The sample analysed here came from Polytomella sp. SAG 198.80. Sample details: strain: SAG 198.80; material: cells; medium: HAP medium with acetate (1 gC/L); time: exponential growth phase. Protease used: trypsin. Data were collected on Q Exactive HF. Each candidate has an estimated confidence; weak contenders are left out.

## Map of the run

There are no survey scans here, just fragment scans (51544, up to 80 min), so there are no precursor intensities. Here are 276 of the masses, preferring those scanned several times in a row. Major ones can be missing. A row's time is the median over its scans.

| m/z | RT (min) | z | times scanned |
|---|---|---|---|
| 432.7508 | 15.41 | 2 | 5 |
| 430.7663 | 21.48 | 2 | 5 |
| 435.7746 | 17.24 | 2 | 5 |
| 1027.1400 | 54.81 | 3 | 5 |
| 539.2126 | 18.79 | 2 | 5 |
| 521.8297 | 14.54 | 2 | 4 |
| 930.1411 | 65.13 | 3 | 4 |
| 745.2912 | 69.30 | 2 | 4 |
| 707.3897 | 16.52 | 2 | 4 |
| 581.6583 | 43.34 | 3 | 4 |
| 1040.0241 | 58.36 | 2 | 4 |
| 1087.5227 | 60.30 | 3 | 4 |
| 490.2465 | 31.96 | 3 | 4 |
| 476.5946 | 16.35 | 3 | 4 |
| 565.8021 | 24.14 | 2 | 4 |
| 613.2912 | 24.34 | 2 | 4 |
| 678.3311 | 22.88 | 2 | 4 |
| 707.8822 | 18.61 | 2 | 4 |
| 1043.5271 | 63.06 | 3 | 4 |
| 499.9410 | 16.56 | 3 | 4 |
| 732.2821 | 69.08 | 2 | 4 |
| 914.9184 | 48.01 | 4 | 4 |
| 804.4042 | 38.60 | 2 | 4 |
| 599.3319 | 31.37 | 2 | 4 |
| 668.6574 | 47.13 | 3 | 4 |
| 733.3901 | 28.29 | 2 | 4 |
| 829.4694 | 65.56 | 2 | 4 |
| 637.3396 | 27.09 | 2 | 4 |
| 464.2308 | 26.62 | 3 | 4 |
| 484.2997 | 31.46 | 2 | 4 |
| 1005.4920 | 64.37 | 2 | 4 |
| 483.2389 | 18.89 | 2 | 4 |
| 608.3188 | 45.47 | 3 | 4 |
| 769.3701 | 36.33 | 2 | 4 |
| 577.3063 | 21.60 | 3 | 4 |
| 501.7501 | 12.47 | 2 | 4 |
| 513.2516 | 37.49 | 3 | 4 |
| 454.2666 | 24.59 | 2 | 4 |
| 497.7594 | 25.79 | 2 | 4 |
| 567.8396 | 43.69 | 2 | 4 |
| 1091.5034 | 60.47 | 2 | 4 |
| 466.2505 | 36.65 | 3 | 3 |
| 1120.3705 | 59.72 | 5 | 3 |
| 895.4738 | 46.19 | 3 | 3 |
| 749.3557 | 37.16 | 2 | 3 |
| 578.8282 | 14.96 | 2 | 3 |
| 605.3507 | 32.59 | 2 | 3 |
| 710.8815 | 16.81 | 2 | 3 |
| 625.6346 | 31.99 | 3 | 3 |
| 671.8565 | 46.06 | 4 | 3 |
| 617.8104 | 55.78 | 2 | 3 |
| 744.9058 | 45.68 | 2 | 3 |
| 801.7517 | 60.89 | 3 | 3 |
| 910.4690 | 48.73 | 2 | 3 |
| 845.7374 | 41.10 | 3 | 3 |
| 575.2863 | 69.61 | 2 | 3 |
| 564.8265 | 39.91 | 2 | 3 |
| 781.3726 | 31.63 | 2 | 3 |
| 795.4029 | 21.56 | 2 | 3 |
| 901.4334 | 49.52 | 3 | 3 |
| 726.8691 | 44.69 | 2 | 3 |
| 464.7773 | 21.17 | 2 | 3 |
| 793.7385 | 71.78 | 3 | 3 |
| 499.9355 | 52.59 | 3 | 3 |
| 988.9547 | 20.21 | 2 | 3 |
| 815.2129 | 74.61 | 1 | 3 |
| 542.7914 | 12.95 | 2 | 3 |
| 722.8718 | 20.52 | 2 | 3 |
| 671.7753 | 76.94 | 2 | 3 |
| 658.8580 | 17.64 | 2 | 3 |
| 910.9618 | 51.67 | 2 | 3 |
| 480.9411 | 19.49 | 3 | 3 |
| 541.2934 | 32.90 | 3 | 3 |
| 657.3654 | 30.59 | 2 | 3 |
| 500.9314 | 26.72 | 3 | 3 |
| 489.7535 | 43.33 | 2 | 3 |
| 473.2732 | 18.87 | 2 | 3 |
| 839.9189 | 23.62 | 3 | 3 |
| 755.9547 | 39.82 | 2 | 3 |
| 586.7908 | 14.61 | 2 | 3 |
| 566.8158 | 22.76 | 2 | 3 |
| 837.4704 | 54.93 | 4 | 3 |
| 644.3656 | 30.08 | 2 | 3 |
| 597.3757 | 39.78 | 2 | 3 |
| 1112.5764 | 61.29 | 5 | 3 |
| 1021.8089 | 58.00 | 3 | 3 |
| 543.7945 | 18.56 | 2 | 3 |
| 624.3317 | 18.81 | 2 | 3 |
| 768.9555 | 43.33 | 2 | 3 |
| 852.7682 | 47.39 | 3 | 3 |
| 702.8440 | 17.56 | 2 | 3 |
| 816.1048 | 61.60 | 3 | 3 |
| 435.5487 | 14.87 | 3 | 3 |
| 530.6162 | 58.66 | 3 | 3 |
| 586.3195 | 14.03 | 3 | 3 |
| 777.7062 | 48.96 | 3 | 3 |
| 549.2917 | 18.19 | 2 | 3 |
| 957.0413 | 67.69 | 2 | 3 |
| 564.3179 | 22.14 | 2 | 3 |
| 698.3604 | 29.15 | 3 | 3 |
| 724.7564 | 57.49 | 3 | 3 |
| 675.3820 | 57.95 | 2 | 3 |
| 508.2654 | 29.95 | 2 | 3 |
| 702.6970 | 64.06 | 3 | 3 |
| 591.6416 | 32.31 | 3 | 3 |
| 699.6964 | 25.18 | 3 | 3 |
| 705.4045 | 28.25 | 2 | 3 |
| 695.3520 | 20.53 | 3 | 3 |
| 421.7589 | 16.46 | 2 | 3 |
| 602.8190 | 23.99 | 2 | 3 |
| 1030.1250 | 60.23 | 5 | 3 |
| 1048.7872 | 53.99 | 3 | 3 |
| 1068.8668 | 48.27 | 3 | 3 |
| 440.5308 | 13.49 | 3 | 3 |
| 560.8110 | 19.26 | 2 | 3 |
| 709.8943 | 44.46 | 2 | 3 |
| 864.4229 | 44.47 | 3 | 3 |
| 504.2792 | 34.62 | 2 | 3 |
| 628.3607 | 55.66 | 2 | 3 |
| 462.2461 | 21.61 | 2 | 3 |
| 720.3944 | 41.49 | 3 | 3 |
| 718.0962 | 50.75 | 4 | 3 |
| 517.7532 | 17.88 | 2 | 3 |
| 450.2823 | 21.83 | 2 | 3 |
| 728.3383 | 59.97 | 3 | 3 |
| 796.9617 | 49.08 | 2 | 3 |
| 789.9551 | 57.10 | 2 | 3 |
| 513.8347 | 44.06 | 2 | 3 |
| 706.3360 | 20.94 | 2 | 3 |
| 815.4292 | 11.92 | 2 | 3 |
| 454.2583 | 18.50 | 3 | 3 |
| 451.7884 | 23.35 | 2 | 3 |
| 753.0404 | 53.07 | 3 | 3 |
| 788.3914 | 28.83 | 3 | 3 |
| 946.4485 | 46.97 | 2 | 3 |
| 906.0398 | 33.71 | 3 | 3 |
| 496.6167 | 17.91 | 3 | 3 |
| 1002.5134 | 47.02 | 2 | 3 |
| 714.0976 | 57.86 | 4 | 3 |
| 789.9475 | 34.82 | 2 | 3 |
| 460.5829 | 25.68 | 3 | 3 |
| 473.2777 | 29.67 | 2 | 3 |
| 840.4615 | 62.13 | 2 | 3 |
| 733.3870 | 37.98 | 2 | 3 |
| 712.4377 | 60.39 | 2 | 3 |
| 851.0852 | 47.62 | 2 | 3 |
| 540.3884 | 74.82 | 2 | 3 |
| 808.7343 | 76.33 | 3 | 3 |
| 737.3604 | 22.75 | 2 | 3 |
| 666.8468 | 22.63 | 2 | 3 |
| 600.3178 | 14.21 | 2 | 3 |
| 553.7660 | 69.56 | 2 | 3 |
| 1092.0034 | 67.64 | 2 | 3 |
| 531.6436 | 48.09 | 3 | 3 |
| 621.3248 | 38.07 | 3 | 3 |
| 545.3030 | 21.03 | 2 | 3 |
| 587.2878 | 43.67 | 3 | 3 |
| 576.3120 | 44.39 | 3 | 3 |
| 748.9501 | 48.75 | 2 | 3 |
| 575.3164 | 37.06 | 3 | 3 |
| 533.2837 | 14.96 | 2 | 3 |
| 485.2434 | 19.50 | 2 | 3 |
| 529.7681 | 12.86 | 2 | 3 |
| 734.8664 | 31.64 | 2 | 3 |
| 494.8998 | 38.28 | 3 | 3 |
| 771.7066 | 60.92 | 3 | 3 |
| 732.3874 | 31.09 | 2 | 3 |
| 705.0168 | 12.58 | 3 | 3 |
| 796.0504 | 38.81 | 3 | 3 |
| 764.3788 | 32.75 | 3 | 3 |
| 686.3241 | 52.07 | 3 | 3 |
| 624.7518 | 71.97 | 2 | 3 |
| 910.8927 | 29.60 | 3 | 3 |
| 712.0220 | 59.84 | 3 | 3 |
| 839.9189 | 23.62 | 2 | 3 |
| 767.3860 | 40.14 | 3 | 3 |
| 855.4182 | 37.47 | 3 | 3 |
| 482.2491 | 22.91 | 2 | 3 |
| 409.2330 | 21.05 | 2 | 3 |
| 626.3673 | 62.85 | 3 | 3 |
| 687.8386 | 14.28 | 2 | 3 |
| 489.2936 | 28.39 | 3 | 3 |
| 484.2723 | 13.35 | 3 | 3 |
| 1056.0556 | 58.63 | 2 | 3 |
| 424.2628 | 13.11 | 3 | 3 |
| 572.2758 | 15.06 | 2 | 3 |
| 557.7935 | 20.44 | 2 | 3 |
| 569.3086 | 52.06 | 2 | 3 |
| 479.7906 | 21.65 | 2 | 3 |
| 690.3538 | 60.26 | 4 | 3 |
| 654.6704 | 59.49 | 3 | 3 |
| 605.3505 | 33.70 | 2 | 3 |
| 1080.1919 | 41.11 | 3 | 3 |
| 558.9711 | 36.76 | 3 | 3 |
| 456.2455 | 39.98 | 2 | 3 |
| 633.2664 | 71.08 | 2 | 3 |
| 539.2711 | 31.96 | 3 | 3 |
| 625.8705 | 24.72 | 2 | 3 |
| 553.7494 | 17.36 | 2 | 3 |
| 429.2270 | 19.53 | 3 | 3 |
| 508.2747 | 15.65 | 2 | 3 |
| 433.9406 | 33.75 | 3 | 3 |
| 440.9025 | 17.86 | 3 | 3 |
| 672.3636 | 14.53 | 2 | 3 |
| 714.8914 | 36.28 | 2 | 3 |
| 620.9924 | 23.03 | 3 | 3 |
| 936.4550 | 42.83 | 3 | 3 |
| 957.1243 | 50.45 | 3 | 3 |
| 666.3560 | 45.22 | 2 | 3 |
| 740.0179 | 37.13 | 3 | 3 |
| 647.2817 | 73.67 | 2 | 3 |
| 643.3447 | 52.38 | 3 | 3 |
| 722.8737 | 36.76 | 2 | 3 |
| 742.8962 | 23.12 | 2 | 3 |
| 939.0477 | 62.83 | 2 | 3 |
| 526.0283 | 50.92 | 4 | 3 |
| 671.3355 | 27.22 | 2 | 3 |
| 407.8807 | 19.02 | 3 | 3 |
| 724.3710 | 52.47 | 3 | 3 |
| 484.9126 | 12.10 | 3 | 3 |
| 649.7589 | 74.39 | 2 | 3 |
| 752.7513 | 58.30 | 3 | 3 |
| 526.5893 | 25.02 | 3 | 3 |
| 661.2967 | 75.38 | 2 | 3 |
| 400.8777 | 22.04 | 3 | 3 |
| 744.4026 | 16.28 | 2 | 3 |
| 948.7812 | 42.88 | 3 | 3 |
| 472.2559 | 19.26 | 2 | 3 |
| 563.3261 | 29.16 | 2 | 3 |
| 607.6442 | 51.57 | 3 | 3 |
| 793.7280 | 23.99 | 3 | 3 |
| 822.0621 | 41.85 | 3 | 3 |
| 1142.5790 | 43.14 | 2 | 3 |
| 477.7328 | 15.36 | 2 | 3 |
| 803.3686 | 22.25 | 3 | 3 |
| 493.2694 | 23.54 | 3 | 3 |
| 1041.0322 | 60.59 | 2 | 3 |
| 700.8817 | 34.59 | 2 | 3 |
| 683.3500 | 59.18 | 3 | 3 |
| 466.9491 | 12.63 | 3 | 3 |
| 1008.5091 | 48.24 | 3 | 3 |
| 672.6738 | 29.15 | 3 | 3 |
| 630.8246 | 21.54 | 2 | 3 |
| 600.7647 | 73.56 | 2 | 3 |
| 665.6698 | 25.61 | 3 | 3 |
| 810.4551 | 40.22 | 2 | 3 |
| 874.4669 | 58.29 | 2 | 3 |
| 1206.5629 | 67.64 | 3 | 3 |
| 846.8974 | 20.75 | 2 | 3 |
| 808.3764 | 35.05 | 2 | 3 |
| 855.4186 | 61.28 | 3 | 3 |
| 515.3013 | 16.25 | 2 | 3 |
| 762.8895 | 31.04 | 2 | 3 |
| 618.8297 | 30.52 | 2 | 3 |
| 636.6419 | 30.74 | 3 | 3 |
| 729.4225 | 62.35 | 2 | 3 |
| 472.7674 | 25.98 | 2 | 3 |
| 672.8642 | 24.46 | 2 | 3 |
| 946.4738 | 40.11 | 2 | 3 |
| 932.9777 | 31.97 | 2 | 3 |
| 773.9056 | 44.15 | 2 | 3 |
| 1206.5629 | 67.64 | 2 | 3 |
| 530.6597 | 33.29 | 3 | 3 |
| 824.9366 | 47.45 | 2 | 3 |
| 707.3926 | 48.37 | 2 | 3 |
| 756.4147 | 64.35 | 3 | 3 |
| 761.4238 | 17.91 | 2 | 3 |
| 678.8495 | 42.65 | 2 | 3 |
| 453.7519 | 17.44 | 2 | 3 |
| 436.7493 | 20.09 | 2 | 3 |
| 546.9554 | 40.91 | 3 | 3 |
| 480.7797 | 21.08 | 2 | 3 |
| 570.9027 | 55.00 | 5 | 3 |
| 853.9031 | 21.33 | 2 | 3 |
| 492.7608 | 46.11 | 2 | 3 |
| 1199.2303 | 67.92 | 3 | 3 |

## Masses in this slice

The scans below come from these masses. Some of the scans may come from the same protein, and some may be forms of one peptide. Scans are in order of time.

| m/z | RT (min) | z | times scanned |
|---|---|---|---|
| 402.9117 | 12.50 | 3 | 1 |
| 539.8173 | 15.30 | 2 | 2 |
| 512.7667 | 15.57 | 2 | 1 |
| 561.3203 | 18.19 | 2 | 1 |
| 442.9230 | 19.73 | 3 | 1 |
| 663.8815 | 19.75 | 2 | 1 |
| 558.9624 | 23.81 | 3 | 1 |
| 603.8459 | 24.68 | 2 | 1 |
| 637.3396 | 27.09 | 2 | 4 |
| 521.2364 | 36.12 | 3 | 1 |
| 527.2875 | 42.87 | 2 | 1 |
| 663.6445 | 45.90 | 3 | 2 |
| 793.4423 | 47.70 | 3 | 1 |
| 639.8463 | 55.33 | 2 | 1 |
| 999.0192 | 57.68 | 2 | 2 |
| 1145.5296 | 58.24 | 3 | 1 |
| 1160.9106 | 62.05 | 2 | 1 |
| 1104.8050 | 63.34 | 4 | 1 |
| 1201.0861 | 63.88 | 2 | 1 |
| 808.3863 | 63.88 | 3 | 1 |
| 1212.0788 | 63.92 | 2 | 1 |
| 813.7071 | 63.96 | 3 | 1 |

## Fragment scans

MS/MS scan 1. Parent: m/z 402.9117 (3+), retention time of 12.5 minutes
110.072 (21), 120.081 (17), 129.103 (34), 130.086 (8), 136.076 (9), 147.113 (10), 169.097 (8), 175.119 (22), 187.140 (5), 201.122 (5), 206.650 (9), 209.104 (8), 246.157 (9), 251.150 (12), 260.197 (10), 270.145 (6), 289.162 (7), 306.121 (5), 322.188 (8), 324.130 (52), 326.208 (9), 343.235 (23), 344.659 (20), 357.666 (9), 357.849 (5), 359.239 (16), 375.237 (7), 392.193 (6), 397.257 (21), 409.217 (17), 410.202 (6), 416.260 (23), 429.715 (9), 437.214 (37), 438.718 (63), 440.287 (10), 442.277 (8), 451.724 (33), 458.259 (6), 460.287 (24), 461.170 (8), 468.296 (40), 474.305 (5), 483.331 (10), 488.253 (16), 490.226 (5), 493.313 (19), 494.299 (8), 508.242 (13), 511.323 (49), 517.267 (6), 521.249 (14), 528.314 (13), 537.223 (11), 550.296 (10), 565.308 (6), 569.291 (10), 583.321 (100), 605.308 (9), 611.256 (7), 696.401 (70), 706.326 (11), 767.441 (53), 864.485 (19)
Ranking:
  KITPALDAHLK	firm
Source protein: ATP synthase subunit alpha (PPAR00522_LOCUS16928, A0A7S0V9Y1, Polytomella parva)
Identified fragments: 583.321 is y5; 696.401 is y6; 767.441 is y7; 324.130 is internal DAH; 511.323 is b5; 468.296 is y4; 437.214 is internal LDAH; 129.103 is y1-H2O; 343.235 is b3; 397.257 is y3; 110.072 is H immonium; 493.313 is b5-H2O; 251.150 is internal HL; 483.331 is a5; 147.113 is y1; 440.287 is b4; 260.197 is y2; 605.308 is internal PALDAH; 326.208 is b3-NH3; 494.299 is b5-NH3; 209.104 is internal AH; 169.097 is internal PA; 130.086 is y1-NH3; 322.188 is internal AHL; 565.308 is y5-H2O; 270.145 is internal TPA

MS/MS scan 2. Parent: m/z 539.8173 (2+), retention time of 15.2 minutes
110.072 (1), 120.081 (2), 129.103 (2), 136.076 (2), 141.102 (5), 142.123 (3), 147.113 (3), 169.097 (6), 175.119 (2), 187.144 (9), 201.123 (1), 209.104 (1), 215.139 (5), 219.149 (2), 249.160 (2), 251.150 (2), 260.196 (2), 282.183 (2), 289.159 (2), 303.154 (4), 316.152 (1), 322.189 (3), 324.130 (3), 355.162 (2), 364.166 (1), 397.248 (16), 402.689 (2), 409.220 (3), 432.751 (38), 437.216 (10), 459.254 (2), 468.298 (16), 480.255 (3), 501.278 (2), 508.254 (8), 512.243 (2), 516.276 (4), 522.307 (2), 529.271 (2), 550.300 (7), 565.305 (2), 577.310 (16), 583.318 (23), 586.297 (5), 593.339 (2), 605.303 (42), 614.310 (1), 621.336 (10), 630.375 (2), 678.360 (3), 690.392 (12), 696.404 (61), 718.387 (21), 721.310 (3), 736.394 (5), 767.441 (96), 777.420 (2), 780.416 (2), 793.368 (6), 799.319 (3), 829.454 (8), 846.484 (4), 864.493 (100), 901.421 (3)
Relative to scan 1, this peptide measures about 128.09 Da lighter. The peaks in common include scan 1's y1, y2, y4, y5, y6 and y7. Moved by the same mass: that scan's b3 to 215.139 (b2 here).
Ranking:
  ITPALDAHLK	firm
Source protein: ATP synthase subunit alpha (PPAR00522_LOCUS16928, A0A7S0V9Y1, Polytomella parva)
Identified fragments: 864.493 is y8; 767.441 is y7; 696.404 is y6; 605.303 is internal PALDAH; 432.751 is y8^2; 583.318 is y5; 468.298 is y4; 437.216 is internal LDAH; 187.144 is a2; 169.097 is internal PA; 141.102 is internal PA-CO; 215.139 is b2; 846.484 is y8-H2O; 324.130 is internal DAH; 147.113 is y1; 322.189 is internal AHL; 251.150 is internal HL; 129.103 is y1-H2O; 260.196 is y2; 565.305 is y5-H2O; 282.183 is internal PAL; 110.072 is H immonium; 209.104 is internal AH

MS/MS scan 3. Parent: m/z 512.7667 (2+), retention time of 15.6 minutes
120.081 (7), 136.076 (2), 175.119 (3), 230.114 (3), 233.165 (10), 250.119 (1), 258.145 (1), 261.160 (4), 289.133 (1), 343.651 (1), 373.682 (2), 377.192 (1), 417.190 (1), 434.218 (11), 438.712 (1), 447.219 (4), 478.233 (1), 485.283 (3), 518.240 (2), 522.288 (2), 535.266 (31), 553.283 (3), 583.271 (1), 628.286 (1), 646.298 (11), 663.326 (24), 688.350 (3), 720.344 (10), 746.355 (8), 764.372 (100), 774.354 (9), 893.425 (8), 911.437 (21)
Ranking:
  LFTQTGAMR	firm
Source protein: ATP synthase subunit alpha (PPAR00522_LOCUS16928, A0A7S0V9Y1, Polytomella parva)
Identified fragments: 764.372 is y7; 535.266 is y5; 663.326 is y6; 911.437 is y8; 646.298 is y6-NH3; 434.218 is y4; 233.165 is a2; 746.355 is y7-H2O; 893.425 is y8-H2O; 120.081 is F immonium; 261.160 is b2; 447.219 is y8-H2O^2; 175.119 is y1; 230.114 is internal TQ; 518.240 is y5-NH3; 373.682 is y7-H2O^2; 289.133 is y2-NH3; 478.233 is internal FTQT; 417.190 is y4-NH3

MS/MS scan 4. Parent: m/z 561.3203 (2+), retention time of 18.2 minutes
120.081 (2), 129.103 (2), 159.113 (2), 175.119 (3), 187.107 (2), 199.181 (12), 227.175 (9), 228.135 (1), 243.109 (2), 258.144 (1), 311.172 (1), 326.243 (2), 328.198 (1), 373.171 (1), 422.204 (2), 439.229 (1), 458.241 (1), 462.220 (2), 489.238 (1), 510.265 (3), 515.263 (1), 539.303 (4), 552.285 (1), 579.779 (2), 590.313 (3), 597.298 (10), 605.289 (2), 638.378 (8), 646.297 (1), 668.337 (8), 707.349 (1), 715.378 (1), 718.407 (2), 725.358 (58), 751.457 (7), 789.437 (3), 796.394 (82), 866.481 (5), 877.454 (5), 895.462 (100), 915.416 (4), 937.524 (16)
Ranking:
  AIADIVINHR	good
Source protein: Alpha-amylase (PPAR00522_LOCUS11935, A0A7S0V5S9, Polytomella parva)
Identified fragments: 937.524 is y8; 638.378 is y5; 751.457 is y6; 866.481 is y7; 539.303 is y4; 175.119 is y1; 311.172 is y5-NH3^2
Another precursor seems to contribute: AGNLFEDAEDEEEAKKEGEK/4 at m/z 560.26, with 243.109 is b3; 462.220 is y4; 590.313 is y5; 718.407 is y6

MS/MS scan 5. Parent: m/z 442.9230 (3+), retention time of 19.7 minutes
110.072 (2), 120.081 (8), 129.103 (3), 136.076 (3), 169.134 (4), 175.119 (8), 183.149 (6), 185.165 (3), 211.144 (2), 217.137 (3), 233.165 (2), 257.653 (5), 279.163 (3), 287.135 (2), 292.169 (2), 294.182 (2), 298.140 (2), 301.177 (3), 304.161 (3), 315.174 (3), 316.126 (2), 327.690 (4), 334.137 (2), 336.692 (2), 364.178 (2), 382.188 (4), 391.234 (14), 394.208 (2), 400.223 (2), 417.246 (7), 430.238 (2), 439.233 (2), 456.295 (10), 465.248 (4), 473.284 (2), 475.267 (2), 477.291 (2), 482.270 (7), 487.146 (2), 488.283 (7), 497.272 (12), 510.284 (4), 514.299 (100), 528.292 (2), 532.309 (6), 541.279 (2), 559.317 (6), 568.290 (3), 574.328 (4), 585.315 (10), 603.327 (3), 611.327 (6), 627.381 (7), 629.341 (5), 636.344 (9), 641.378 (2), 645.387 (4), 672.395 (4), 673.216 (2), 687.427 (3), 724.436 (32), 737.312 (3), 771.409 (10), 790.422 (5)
Ranking:
  QKQFAPIPIER	firm
Source protein: ATP synthase subunit alpha (PPAR00522_LOCUS16928, A0A7S0V9Y1, Polytomella parva)
Identified fragments: 514.299 is y4; 724.436 is y6; 497.272 is y4-NH3; 585.315 is b5-H2O; 175.119 is y1; 120.081 is b2-H2O^2; 417.246 is y3; 627.381 is y5; 183.149 is internal PI-CO; 257.653 is y4^2; 603.327 is b5; 304.161 is y2; 211.144 is internal PI; 400.223 is y3-NH3; 287.135 is y2-NH3; 475.267 is internal KQFA

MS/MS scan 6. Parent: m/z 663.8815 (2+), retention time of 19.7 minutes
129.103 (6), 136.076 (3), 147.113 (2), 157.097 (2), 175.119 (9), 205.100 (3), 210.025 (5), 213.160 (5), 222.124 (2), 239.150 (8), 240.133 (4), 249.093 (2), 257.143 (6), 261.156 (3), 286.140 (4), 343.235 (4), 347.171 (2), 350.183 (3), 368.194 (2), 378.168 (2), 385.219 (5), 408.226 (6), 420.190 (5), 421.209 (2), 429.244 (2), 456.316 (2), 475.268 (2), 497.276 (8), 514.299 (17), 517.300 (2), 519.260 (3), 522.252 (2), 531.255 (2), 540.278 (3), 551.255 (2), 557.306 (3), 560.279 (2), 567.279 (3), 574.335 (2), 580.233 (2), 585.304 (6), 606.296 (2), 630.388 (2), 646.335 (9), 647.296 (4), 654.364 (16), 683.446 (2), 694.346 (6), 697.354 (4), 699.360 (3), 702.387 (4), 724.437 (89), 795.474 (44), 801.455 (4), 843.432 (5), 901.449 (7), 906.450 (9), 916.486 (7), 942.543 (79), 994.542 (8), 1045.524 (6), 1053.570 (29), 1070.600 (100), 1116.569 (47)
Same neutral mass as scan 5, at another charge and at about the same time. The peaks in common include that scan's y1, y4 and y6.
Ranking:
  QKQFAPIPIER	firm
Source protein: ATP synthase subunit alpha (PPAR00522_LOCUS16928, A0A7S0V9Y1, Polytomella parva)
Identified fragments: 1070.600 is y9; 724.437 is y6; 942.543 is y8; 795.474 is y7; 1053.570 is y9-NH3; 514.299 is y4; 175.119 is y1; 239.150 is b2-H2O; 497.276 is y4-NH3; 385.219 is b3; 240.133 is b2-NH3; 368.194 is b3-NH3; 347.171 is internal QFA; 475.268 is internal KQFA
Another precursor seems to contribute: IVAEDVQSAIQR/2 at m/z 664.86, with 213.160 is b2; 574.335 is y5; 702.387 is y6; 801.455 is y7; 916.486 is y8; 1045.524 is y9; 1116.569 is y10

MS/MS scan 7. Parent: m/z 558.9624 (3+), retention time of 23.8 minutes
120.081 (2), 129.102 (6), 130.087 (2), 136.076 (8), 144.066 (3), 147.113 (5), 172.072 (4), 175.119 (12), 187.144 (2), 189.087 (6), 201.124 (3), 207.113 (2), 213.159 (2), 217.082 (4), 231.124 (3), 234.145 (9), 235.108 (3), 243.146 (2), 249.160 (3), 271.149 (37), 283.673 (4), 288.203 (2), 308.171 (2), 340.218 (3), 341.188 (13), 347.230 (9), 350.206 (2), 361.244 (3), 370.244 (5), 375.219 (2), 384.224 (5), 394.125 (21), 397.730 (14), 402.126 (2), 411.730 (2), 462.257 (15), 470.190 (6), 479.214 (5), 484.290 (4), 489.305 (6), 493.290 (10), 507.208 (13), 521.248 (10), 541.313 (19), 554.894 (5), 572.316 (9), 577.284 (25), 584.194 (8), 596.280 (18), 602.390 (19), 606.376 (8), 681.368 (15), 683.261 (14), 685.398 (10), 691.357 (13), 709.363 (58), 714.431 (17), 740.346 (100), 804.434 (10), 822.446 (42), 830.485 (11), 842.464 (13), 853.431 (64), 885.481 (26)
Ranking:
  DTGKHGLIIYDDLSK	firm
Source protein: ATP synthase subunit alpha (PPAR00522_LOCUS16928, A0A7S0V9Y1, Polytomella parva)
Identified fragments: 740.346 is y6; 853.431 is y7; 709.363 is b7; 822.446 is b8; 577.284 is y5; 394.125 is internal YDD; 596.280 is b6; 681.368 is a7; 462.257 is y4; 691.357 is b7-H2O; 507.208 is internal IYDD; 804.434 is b8-H2O; 521.248 is b5-H2O; 234.145 is y2; 347.230 is y3; 136.076 is Y immonium; 129.102 is y1-H2O; 189.087 is a2; 147.113 is y1; 217.082 is b2; 201.124 is internal LS; 308.171 is internal HGL; 411.730 is b8^2; 130.087 is y1-NH3

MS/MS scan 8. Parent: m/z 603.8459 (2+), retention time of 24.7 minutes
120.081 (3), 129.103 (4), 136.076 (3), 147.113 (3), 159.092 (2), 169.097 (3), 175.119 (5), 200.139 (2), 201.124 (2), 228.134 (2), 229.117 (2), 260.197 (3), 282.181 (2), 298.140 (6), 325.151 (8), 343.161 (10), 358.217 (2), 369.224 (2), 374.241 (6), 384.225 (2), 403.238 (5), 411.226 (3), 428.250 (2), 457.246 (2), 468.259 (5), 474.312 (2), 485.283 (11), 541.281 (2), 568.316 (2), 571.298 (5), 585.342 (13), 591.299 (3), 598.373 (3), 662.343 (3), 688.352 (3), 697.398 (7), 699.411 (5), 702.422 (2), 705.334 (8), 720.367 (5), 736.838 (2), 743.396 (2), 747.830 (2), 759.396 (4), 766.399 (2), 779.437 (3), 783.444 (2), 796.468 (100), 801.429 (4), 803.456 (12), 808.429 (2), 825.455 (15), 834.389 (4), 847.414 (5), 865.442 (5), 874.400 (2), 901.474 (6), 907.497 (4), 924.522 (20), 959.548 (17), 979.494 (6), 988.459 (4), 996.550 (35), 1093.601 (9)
Ranking:
  LPAEPTIPNVR	firm
Source protein: Glycylpeptide N-tetradecanoyltransferase (PPAR00522_LOCUS17394, A0A7S0VEK5, Polytomella parva)
Identified fragments: 796.468 is y7; 996.550 is y9; 485.283 is y4; 1093.601 is y10; 298.140 is internal PAE; 468.259 is y4-NH3; 175.119 is y1; 699.411 is y6; 907.497 is y8-H2O; 411.226 is b4; 779.437 is y7-NH3; 169.097 is internal PA; 598.373 is y5; 282.181 is b3

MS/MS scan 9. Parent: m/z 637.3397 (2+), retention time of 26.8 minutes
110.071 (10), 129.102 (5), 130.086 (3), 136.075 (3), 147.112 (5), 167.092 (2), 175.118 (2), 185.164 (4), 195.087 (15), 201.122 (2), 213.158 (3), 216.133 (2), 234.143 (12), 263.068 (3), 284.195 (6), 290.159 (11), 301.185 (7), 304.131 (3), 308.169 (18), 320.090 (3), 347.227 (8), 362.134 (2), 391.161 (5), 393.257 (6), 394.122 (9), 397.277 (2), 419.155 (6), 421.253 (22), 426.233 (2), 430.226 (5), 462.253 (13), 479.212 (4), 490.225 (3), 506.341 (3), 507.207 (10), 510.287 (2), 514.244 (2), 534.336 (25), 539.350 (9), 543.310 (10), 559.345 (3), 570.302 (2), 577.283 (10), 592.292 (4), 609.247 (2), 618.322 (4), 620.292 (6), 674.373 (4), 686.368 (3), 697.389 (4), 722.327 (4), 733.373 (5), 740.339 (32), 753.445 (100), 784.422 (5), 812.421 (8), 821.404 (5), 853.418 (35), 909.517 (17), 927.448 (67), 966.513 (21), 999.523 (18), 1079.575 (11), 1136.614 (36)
Compared with scan 7, this peptide measures about 401.20 Da lighter. Shared peaks include scan 7's y1, y2, y3, y4, y5, y6 and y7. Shifted by that mass: that scan's b6 to 195.087 (b2 here), b7 to 308.169 (b3 here), b8 to 421.253 (b4 here).
Ranking:
  HGLIIYDDLSK	firm
Source protein: ATP synthase subunit alpha (PPAR00522_LOCUS16928, A0A7S0V9Y1, Polytomella parva)
Identified fragments: 927.448 is b8; 1136.614 is y10; 853.418 is y7; 740.339 is y6; 534.336 is b5; 421.253 is b4; 966.513 is y8; 308.169 is b3; 195.087 is b2; 462.253 is y4; 234.143 is y2; 290.159 is b3-H2O; 110.071 is H immonium; 507.207 is internal IYDD; 577.283 is y5; 394.122 is internal YDD; 347.227 is y3; 812.421 is b7; 393.257 is a4; 284.195 is internal GLI; 147.112 is y1; 129.102 is y1-H2O; 722.327 is y6-H2O; 506.341 is a5; 136.075 is Y immonium; 130.086 is y1-NH3; 216.133 is y2-H2O; 397.277 is internal GLII; 167.092 is a2; 201.122 is internal LS

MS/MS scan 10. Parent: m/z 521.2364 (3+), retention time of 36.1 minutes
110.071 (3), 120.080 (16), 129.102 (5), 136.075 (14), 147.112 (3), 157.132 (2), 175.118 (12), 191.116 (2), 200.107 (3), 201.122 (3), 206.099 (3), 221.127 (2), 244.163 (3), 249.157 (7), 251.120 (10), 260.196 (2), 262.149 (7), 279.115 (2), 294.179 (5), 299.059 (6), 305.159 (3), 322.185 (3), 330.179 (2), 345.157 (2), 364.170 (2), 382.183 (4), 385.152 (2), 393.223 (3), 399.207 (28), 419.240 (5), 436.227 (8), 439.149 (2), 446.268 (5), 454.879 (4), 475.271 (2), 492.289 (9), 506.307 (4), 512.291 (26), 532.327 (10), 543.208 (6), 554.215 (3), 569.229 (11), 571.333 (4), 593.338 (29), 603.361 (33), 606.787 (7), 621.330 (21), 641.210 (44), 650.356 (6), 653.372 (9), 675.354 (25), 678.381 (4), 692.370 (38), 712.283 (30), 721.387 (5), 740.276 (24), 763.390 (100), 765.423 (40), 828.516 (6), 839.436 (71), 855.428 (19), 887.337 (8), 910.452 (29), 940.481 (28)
Ranking:
  EAFPGDVFYLHSR and an aluminium ion in place of three protons (+23.958 Da), position not fixed by the fragments	good
Source protein: ATP synthase subunit alpha (PPAR00522_LOCUS16928, A0A7S0V9Y1, Polytomella parva)
Identified fragments: 641.210 is b6; 712.283 is a7; 399.207 is y3; 512.291 is y4; 675.354 is y5; 740.276 is b7; 120.080 is F immonium; 136.075 is Y immonium; 175.118 is y1; 887.337 is b8; 262.149 is y2; 382.183 is y3-NH3; 200.107 is y3^2; 110.071 is H immonium

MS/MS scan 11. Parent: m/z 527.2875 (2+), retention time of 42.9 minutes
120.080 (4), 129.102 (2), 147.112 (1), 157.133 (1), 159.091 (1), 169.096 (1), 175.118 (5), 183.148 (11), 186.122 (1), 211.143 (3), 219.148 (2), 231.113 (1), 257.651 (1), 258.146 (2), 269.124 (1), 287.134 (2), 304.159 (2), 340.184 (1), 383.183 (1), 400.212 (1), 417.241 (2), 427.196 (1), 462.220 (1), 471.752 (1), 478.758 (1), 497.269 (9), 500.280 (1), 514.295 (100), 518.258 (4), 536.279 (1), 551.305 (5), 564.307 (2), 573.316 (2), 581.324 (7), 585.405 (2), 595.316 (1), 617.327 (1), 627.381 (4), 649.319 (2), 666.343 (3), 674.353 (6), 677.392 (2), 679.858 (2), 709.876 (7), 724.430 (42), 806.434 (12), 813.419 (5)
Relative to scan 5, this peptide measures about 273.19 Da lighter. The peaks in common include scan 5's y1, y2, y3, y4, y4^2, y5 and y6.
Ranking:
  [-17.0265]-QFAPIPIER	firm
Source protein: ATP synthase subunit alpha (PPAR00522_LOCUS16928, A0A7S0V9Y1, Polytomella parva)
Identified fragments: 514.295 is y4; 724.430 is y6; 183.148 is internal PI-CO; 497.269 is y4-NH3; 175.118 is y1; 627.381 is y5; 120.080 is F immonium; 211.143 is internal PI; 417.241 is y3; 304.159 is y2; 287.134 is y2-NH3; 427.196 is b4; 257.651 is y4^2; 231.113 is a2; 340.184 is internal PIE; 400.212 is y3-NH3; 169.096 is internal AP

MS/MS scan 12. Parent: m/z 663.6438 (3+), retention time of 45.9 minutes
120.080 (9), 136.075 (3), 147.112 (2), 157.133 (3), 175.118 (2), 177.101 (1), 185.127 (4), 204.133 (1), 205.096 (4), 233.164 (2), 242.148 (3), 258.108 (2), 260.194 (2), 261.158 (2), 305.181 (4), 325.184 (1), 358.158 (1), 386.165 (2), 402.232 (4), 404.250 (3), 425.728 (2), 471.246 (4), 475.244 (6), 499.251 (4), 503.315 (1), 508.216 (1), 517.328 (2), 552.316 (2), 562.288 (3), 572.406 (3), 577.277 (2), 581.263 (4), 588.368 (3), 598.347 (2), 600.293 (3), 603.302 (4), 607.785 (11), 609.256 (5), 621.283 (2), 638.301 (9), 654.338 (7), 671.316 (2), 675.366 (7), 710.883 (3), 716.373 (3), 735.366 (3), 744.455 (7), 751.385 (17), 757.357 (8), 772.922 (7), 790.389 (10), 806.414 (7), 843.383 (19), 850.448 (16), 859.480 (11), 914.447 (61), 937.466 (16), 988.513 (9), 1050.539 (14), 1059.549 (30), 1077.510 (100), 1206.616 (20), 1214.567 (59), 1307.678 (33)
Ranking:
  FGVGDGELHYYLYNWR	firm
Source protein: Glycylpeptide N-tetradecanoyltransferase (PPAR00522_LOCUS17394, A0A7S0VEK5, Polytomella parva)
Identified fragments: 1077.510 is y7; 914.447 is y6; 1214.567 is y8; 843.383 is y13^2; 751.385 is y5; 607.785 is y8^2; 120.080 is F immonium; 638.301 is y4; 757.357 is y11^2; 205.096 is b2; 136.075 is Y immonium; 175.118 is y1; 577.277 is internal LHYY; 177.101 is a2
Another precursor seems to contribute: IALFLTEEEKNIAIVTGK/3 at m/z 663.71, with 147.112 is y1; 185.127 is b2; 204.133 is y2; 305.181 is y3; 404.250 is y4; 517.328 is y5; 588.368 is y6

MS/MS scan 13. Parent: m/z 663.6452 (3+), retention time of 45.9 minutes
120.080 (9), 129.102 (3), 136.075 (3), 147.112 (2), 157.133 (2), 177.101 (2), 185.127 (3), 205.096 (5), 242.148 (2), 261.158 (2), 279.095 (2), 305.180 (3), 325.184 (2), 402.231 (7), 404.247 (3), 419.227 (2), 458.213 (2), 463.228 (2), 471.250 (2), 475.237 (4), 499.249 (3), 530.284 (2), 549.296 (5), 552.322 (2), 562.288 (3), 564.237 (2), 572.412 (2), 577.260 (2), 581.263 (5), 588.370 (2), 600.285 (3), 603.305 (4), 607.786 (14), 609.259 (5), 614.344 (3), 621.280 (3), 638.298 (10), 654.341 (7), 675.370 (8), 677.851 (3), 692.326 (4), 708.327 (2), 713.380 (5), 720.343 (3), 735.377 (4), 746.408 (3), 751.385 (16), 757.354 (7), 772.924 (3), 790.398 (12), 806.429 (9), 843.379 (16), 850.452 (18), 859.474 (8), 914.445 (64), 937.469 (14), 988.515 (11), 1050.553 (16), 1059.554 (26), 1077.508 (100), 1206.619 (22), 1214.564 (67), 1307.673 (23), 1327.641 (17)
The same precursor as scan 12 and at about the same time. The peaks in common include scan 12's y4, y5, y6, y7, y8, y8^2, y11^2 and y13^2.
Ranking:
  FGVGDGELHYYLYNWR	firm
Source protein: Glycylpeptide N-tetradecanoyltransferase (PPAR00522_LOCUS17394, A0A7S0VEK5, Polytomella parva)
Identified fragments: 1077.508 is y7; 1214.564 is y8; 914.445 is y6; 1327.641 is y9; 843.379 is y13^2; 751.385 is y5; 607.786 is y8^2; 638.298 is y4; 120.080 is F immonium; 757.354 is y11^2; 205.096 is b2; 475.237 is y3; 136.075 is Y immonium; 621.280 is y4-NH3; 720.343 is y10-NH3^2; 458.213 is y3-NH3; 177.101 is a2

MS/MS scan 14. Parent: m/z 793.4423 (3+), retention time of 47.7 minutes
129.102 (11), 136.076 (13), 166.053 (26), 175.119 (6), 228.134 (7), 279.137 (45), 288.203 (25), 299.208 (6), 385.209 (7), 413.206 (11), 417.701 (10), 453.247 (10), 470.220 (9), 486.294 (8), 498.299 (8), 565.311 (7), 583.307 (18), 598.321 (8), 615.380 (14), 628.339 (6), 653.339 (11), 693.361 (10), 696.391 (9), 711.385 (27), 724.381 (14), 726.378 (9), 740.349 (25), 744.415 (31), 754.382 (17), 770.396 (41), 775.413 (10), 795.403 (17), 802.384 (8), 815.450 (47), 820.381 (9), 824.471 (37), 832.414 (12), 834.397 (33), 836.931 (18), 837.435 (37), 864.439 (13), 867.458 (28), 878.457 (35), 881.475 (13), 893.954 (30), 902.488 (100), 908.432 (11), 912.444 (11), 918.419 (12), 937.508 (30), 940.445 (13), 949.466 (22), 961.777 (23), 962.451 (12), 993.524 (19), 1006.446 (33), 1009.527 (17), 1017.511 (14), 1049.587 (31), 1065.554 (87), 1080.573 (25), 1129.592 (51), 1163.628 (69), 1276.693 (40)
Ranking:
  LGGVGAAGQLGGPQLKPSEVGLILM[+15.9949]	good
Source protein: Glycylpeptide N-tetradecanoyltransferase (PPAR00522_LOCUS17394, A0A7S0VEK5, Polytomella parva)
Identified fragments: 1163.628 is b14; 279.137 is y2; 1276.693 is b15; 824.471 is b10; 937.508 is b21^2; 711.385 is b9; 166.053 is y1; 583.307 is internal PSEVGL; 881.475 is b11; 413.206 is internal PSEV; 693.361 is b9-H2O; 565.311 is b8-H2O; 228.134 is b3

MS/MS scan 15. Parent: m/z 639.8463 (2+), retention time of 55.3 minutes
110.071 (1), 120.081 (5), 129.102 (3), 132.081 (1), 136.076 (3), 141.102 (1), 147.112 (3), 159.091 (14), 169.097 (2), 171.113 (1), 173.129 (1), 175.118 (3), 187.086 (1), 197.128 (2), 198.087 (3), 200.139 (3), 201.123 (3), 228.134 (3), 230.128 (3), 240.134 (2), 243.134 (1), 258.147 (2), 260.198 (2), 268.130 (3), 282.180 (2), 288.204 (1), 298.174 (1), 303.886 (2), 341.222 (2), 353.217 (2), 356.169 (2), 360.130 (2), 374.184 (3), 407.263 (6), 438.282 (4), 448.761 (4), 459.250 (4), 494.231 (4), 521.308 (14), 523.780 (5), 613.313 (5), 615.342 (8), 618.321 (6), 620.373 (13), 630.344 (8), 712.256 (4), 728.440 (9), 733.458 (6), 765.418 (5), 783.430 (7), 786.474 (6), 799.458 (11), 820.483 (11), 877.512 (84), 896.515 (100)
Ranking:
  GSAWGSLVNFLK	firm
Source protein: Uncharacterized protein (PPAR00522_LOCUS9424, A0A7S0YCR5, Polytomella parva)
Identified fragments: 877.512 is y8; 521.308 is y4; 159.091 is W immonium; 620.373 is y5; 820.483 is y7; 733.458 is y6; 407.263 is y3; 523.780 is y9-NH3^2; 120.081 is F immonium; 147.112 is y1; 201.123 is internal SL; 198.087 is b3-H2O; 129.102 is y1-H2O; 260.198 is y2; 173.129 is internal SL-CO

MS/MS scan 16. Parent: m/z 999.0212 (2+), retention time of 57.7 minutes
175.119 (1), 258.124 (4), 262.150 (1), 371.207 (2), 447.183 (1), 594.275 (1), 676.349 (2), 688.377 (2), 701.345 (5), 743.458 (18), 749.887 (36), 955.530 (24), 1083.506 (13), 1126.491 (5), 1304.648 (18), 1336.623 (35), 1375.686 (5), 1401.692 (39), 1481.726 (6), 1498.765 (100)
Ranking:
  WALQPPGYEPDWLIGVR	firm
Source protein: Glycylpeptide N-tetradecanoyltransferase (PPAR00522_LOCUS17394, A0A7S0VEK5, Polytomella parva)
Identified fragments: 1498.765 is y13; 1401.692 is y12; 749.887 is y13^2; 955.530 is y8; 743.458 is y6; 1304.648 is y11; 1481.726 is y13-NH3; 258.124 is b2; 676.349 is b6-NH3; 371.207 is b3; 175.119 is y1

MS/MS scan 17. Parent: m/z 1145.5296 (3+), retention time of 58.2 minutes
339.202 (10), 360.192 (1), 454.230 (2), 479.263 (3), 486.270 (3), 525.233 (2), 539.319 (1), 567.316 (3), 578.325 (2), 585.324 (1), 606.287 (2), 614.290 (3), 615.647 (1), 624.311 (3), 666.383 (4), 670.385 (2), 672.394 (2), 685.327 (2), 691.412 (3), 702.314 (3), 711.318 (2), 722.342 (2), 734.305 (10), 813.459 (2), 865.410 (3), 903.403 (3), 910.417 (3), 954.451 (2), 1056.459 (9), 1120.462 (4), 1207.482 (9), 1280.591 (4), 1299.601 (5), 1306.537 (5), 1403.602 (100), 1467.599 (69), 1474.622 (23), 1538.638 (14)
Ranking:
  YTIM[+15.9949]VSATASDAAPLQFLAPYSGC[+57.0215]AM[+15.9949]AEYFR	good
Source protein: ATP synthase subunit alpha (PPAR00522_LOCUS16928, A0A7S0V9Y1, Polytomella parva)
Identified fragments: 1403.602 is y12-CH4SO; 1467.599 is y12; 1538.638 is y13; 339.202 is internal PLQ; 734.305 is y12^2; 1207.482 is y10; 1056.459 is y9-CH4SO; 1280.591 is b13-H2O; 1120.462 is y9; 865.410 is b8-H2O; 903.403 is y7; 486.270 is internal PLQF; 624.311 is b5; 614.290 is y4; 954.451 is b9; 685.327 is y5; 525.233 is b4; 606.287 is b5-H2O; 360.192 is b3-H2O

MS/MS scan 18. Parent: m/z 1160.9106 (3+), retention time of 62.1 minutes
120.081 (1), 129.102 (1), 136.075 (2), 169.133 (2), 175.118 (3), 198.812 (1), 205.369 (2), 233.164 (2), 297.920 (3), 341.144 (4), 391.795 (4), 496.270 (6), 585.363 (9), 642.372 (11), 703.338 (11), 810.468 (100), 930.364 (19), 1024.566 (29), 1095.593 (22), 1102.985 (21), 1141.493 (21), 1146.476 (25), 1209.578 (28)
Ranking:
  EKYDFWETQPVVQFTEELNADVPAGPIEVK selected as M+2	tentative
Source protein: Glycylpeptide N-tetradecanoyltransferase (PPAR00522_LOCUS17394, A0A7S0VEK5, Polytomella parva), if the peptide is right
Identified fragments: 810.468 is y8; 1024.566 is y10; 1095.593 is y11; 703.338 is b11-H2O^2; 642.372 is y6; 585.363 is y5; 136.075 is Y immonium; 120.081 is F immonium; 129.102 is y1-H2O

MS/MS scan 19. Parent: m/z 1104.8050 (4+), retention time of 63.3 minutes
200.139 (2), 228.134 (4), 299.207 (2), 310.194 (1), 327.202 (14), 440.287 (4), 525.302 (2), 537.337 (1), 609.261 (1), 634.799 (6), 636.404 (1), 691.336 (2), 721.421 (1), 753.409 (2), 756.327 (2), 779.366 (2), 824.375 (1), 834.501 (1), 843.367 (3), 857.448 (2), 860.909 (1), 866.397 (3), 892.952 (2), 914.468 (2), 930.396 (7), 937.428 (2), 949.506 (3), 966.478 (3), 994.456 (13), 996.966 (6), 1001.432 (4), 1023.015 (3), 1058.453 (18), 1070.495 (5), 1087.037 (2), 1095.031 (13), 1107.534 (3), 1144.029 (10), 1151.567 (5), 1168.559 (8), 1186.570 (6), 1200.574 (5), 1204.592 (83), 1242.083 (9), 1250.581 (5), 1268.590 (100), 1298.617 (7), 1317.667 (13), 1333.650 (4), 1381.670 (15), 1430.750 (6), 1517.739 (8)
Ranking:
  NYLEFPHSQVSVFETTIRVLGGLLSAFYHSGGDELYLEK	speculative
Identified fragments: 966.478 is y8; 779.366 is y13^2

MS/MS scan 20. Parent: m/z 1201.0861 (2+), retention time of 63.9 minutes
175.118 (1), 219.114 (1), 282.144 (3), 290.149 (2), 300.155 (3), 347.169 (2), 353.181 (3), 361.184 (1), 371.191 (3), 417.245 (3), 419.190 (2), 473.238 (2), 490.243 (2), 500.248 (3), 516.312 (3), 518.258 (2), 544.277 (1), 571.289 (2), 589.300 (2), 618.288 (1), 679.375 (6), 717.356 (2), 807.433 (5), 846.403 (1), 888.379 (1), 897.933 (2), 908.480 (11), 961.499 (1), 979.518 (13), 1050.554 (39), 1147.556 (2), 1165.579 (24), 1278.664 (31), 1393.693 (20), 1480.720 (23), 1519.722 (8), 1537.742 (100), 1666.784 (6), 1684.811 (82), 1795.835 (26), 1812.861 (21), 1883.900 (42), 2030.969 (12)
Ranking:
  EVAAFAQFGSDLDAATQYVLER	firm
Source protein: ATP synthase subunit alpha (PPAR00522_LOCUS16928, A0A7S0V9Y1, Polytomella parva)
Identified fragments: 1537.742 is y14; 1684.811 is y15; 1883.900 is y17; 1050.554 is y9; 1278.664 is y11; 1795.835 is y16-NH3; 1165.579 is y10; 1480.720 is y13; 1812.861 is y16; 1393.693 is y12; 979.518 is y8; 2030.969 is y18; 908.480 is y7; 1519.722 is y14-H2O; 679.375 is y5; 807.433 is y6; 417.245 is y3; 500.248 is b5-H2O; 371.191 is b4; 516.312 is y4; 353.181 is b4-H2O; 300.155 is b3; 282.144 is b3-H2O; 518.258 is b5; 589.300 is b6; 571.289 is b6-H2O; 290.149 is internal AAF; 717.356 is b7; 347.169 is internal FAQ; 897.933 is y16-H2O^2; 961.499 is y8-H2O; 361.184 is internal AAFA; 219.114 is internal AF; 175.118 is y1

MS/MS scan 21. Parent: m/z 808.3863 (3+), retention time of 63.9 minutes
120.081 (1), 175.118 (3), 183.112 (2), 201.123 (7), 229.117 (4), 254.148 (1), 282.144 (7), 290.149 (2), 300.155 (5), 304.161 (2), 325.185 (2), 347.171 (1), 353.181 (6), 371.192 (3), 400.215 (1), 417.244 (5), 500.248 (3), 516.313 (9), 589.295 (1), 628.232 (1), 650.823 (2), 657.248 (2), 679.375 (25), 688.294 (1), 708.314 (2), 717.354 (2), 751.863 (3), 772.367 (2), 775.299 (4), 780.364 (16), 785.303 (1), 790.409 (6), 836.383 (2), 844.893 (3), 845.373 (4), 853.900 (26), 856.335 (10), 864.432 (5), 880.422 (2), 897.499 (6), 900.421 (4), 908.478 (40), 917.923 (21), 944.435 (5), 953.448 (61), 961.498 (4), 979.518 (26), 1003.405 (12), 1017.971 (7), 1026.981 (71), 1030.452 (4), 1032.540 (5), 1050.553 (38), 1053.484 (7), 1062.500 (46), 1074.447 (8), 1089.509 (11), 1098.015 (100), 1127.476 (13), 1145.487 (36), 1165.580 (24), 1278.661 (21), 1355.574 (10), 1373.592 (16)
Against scan 20, this peptide measures about 21.98 Da heavier. Shared peaks include that scan's y3, y4, y5, y7, y8, y9, y10 and y11.
Ranking:
  EVAAFAQFGSDLDAATQYVLER, carrying a sodium ion in place of a proton (+21.982 Da) at an undetermined site	good
Source protein: ATP synthase subunit alpha (PPAR00522_LOCUS16928, A0A7S0V9Y1, Polytomella parva)
Identified fragments: 1098.015 is y20^2; 1026.981 is y18^2; 953.448 is y17^2; 1062.500 is y19^2; 908.478 is y7; 1050.553 is y9; 1145.487 is b11; 853.900 is y15^2; 979.518 is y8; 679.375 is y5; 1165.580 is y10; 917.923 is y16^2; 1278.661 is y11; 1373.592 is b13; 780.364 is y14^2; 1127.476 is b11-H2O; 1089.509 is y20-NH3^2; 1355.574 is b13-H2O; 516.313 is y4; 1017.971 is y18-H2O^2; 201.123 is a2; 282.144 is b3-H2O; 790.409 is y6-NH3; 353.181 is b4-H2O; 417.244 is y3; 1032.540 is y9-H2O; 944.435 is y17-H2O^2; 300.155 is b3; 229.117 is b2; 961.498 is y8-H2O; 175.118 is y1; 500.248 is b5-H2O; 844.893 is y15-H2O^2; 751.863 is y13^2; 371.192 is b4; 304.161 is y2; 717.354 is b7; 290.149 is internal AAF; 120.081 is F immonium; 589.295 is b6; 400.215 is y3-NH3; 347.171 is internal FAQ

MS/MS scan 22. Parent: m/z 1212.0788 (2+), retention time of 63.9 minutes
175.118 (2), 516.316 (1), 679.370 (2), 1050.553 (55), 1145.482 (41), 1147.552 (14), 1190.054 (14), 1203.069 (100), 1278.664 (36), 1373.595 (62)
Ranking:
  EVAAFAQFGSDLDAATQYVLER and a sodium ion in place of a proton (+21.982 Da), position not fixed by the fragments	tentative
Source protein: ATP synthase subunit alpha (PPAR00522_LOCUS16928, A0A7S0V9Y1, Polytomella parva), if the peptide is right
Identified fragments: 1203.069 is precursor-H2O^2; 1373.595 is b13; 1050.553 is y9; 1145.482 is b11; 1278.664 is y11; 1147.552 is y21^2; 679.370 is y5; 175.118 is y1; 516.316 is y4

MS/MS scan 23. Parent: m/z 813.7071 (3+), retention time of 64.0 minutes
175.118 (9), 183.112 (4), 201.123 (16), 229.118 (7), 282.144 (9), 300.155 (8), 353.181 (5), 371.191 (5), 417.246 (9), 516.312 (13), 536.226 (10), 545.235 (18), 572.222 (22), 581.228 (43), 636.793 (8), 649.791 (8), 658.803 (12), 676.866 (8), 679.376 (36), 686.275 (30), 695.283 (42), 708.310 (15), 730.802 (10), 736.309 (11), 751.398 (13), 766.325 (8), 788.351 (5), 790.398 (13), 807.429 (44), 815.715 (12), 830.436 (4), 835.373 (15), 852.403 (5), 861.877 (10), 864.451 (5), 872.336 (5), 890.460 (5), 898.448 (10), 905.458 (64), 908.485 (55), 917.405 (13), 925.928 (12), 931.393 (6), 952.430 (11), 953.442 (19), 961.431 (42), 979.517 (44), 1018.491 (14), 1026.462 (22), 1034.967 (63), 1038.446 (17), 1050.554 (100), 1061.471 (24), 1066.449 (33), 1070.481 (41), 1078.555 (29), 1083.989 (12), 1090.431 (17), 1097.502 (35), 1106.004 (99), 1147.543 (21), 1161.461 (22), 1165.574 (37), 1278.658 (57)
Compared with scan 20, this peptide measures about 37.94 Da heavier. Recurring here: scan 20's y4, y5, y6, y7, y8, y9, y10 and y11.
Ranking:
  EVAAFAQFGSDLDAATQYVLER and a calcium ion in place of two protons (+37.947 Da), position not fixed by the fragments	good
Source protein: ATP synthase subunit alpha (PPAR00522_LOCUS16928, A0A7S0V9Y1, Polytomella parva)
Identified fragments: 1050.554 is y9; 1106.004 is y20^2; 1034.967 is y18^2; 1278.658 is y11; 908.485 is y7; 807.429 is y6; 979.517 is y8; 961.431 is y17^2; 1070.481 is y19^2; 1165.574 is y10; 679.376 is y5; 1061.471 is y19-H2O^2; 1026.462 is y18-NH3^2; 1161.461 is b11; 201.123 is a2; 917.405 is y16-NH3^2; 516.312 is y4; 790.398 is y6-NH3; 952.430 is y17-H2O^2; 861.877 is y15^2; 282.144 is b3-H2O; 175.118 is y1; 417.246 is y3; 300.155 is b3; 229.118 is b2; 788.351 is y14^2; 371.191 is b4; 353.181 is b4-H2O; 890.460 is y7-H2O

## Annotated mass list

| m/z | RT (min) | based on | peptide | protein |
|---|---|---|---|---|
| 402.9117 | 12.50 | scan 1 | KITPALDAHLK | ATP synthase subunit alpha (A0A7S0V9Y1) |
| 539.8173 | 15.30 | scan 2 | ITPALDAHLK | ATP synthase subunit alpha (A0A7S0V9Y1) |
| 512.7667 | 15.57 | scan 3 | LFTQTGAMR | ATP synthase subunit alpha (A0A7S0V9Y1) |
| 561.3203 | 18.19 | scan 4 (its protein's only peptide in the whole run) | AIADIVINHR | Alpha-amylase (A0A7S0V5S9) (rests on one peptide) |
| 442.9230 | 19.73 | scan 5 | QKQFAPIPIER | ATP synthase subunit alpha (A0A7S0V9Y1) |
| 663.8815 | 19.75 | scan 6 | QKQFAPIPIER | ATP synthase subunit alpha (A0A7S0V9Y1) |
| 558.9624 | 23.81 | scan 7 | DTGKHGLIIYDDLSK | ATP synthase subunit alpha (A0A7S0V9Y1) |
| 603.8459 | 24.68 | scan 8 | LPAEPTIPNVR | Glycylpeptide N-tetradecanoyltransferase (A0A7S0VEK5) |
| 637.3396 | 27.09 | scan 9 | HGLIIYDDLSK | ATP synthase subunit alpha (A0A7S0V9Y1) |
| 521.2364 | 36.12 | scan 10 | EAFPGDVFYLHSR and an aluminium ion in place of three protons (+23.958 Da), position not fixed by the fragments | ATP synthase subunit alpha (A0A7S0V9Y1) |
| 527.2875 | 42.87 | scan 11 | [-17.0265]-QFAPIPIER | ATP synthase subunit alpha (A0A7S0V9Y1) |
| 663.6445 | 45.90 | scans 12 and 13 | FGVGDGELHYYLYNWR | Glycylpeptide N-tetradecanoyltransferase (A0A7S0VEK5) |
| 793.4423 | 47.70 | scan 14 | LGGVGAAGQLGGPQLKPSEVGLILM[+15.9949] | Glycylpeptide N-tetradecanoyltransferase (A0A7S0VEK5) |
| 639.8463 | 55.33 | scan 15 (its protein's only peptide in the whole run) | GSAWGSLVNFLK | Uncharacterized protein (A0A7S0YCR5) (rests on one peptide) |
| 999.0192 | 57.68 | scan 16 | WALQPPGYEPDWLIGVR | Glycylpeptide N-tetradecanoyltransferase (A0A7S0VEK5) |
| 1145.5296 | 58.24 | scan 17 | YTIM[+15.9949]VSATASDAAPLQFLAPYSGC[+57.0215]AM[+15.9949]AEYFR | ATP synthase subunit alpha (A0A7S0V9Y1) |
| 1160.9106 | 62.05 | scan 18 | EKYDFWETQPVVQFTEELNADVPAGPIEVK selected as M+2 (uncertain) | Glycylpeptide N-tetradecanoyltransferase (A0A7S0VEK5), if the peptide is right |
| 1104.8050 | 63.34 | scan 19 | NYLEFPHSQVSVFETTIRVLGGLLSAFYHSGGDELYLEK (only a guess) | - |
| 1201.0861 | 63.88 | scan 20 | EVAAFAQFGSDLDAATQYVLER | ATP synthase subunit alpha (A0A7S0V9Y1) |
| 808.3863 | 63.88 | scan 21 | EVAAFAQFGSDLDAATQYVLER with a sodium ion in place of a proton (+21.982 Da) (unlocalised) | ATP synthase subunit alpha (A0A7S0V9Y1) |
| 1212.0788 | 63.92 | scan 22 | EVAAFAQFGSDLDAATQYVLER + a sodium ion in place of a proton (+21.982 Da) (site open) (only a guess) | ATP synthase subunit alpha (A0A7S0V9Y1), if the peptide is right |
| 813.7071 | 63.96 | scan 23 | EVAAFAQFGSDLDAATQYVLER and a calcium ion in place of two protons (+37.947 Da), position not fixed by the fragments | ATP synthase subunit alpha (A0A7S0V9Y1) |

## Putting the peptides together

- Scans 1, 2, 3, 5, 6, 7, 9, 10, 11, 17, 20, 21 and 23: 10 peptides of ATP synthase subunit alpha (PPAR00522_LOCUS16928, A0A7S0V9Y1, Polytomella parva). These scans cover residues 275-329, 348-360, 455-476, 486-496 and 541-551 of its 562 residues. Scan 22 may belong here too.
- Scans 8, 12, 13, 14 and 16: 4 peptides of Glycylpeptide N-tetradecanoyltransferase (PPAR00522_LOCUS17394, A0A7S0VEK5, Polytomella parva). These scans cover residues 105-121, 235-245 and 394-434 of its 434 residues. Scan 18 may belong here too.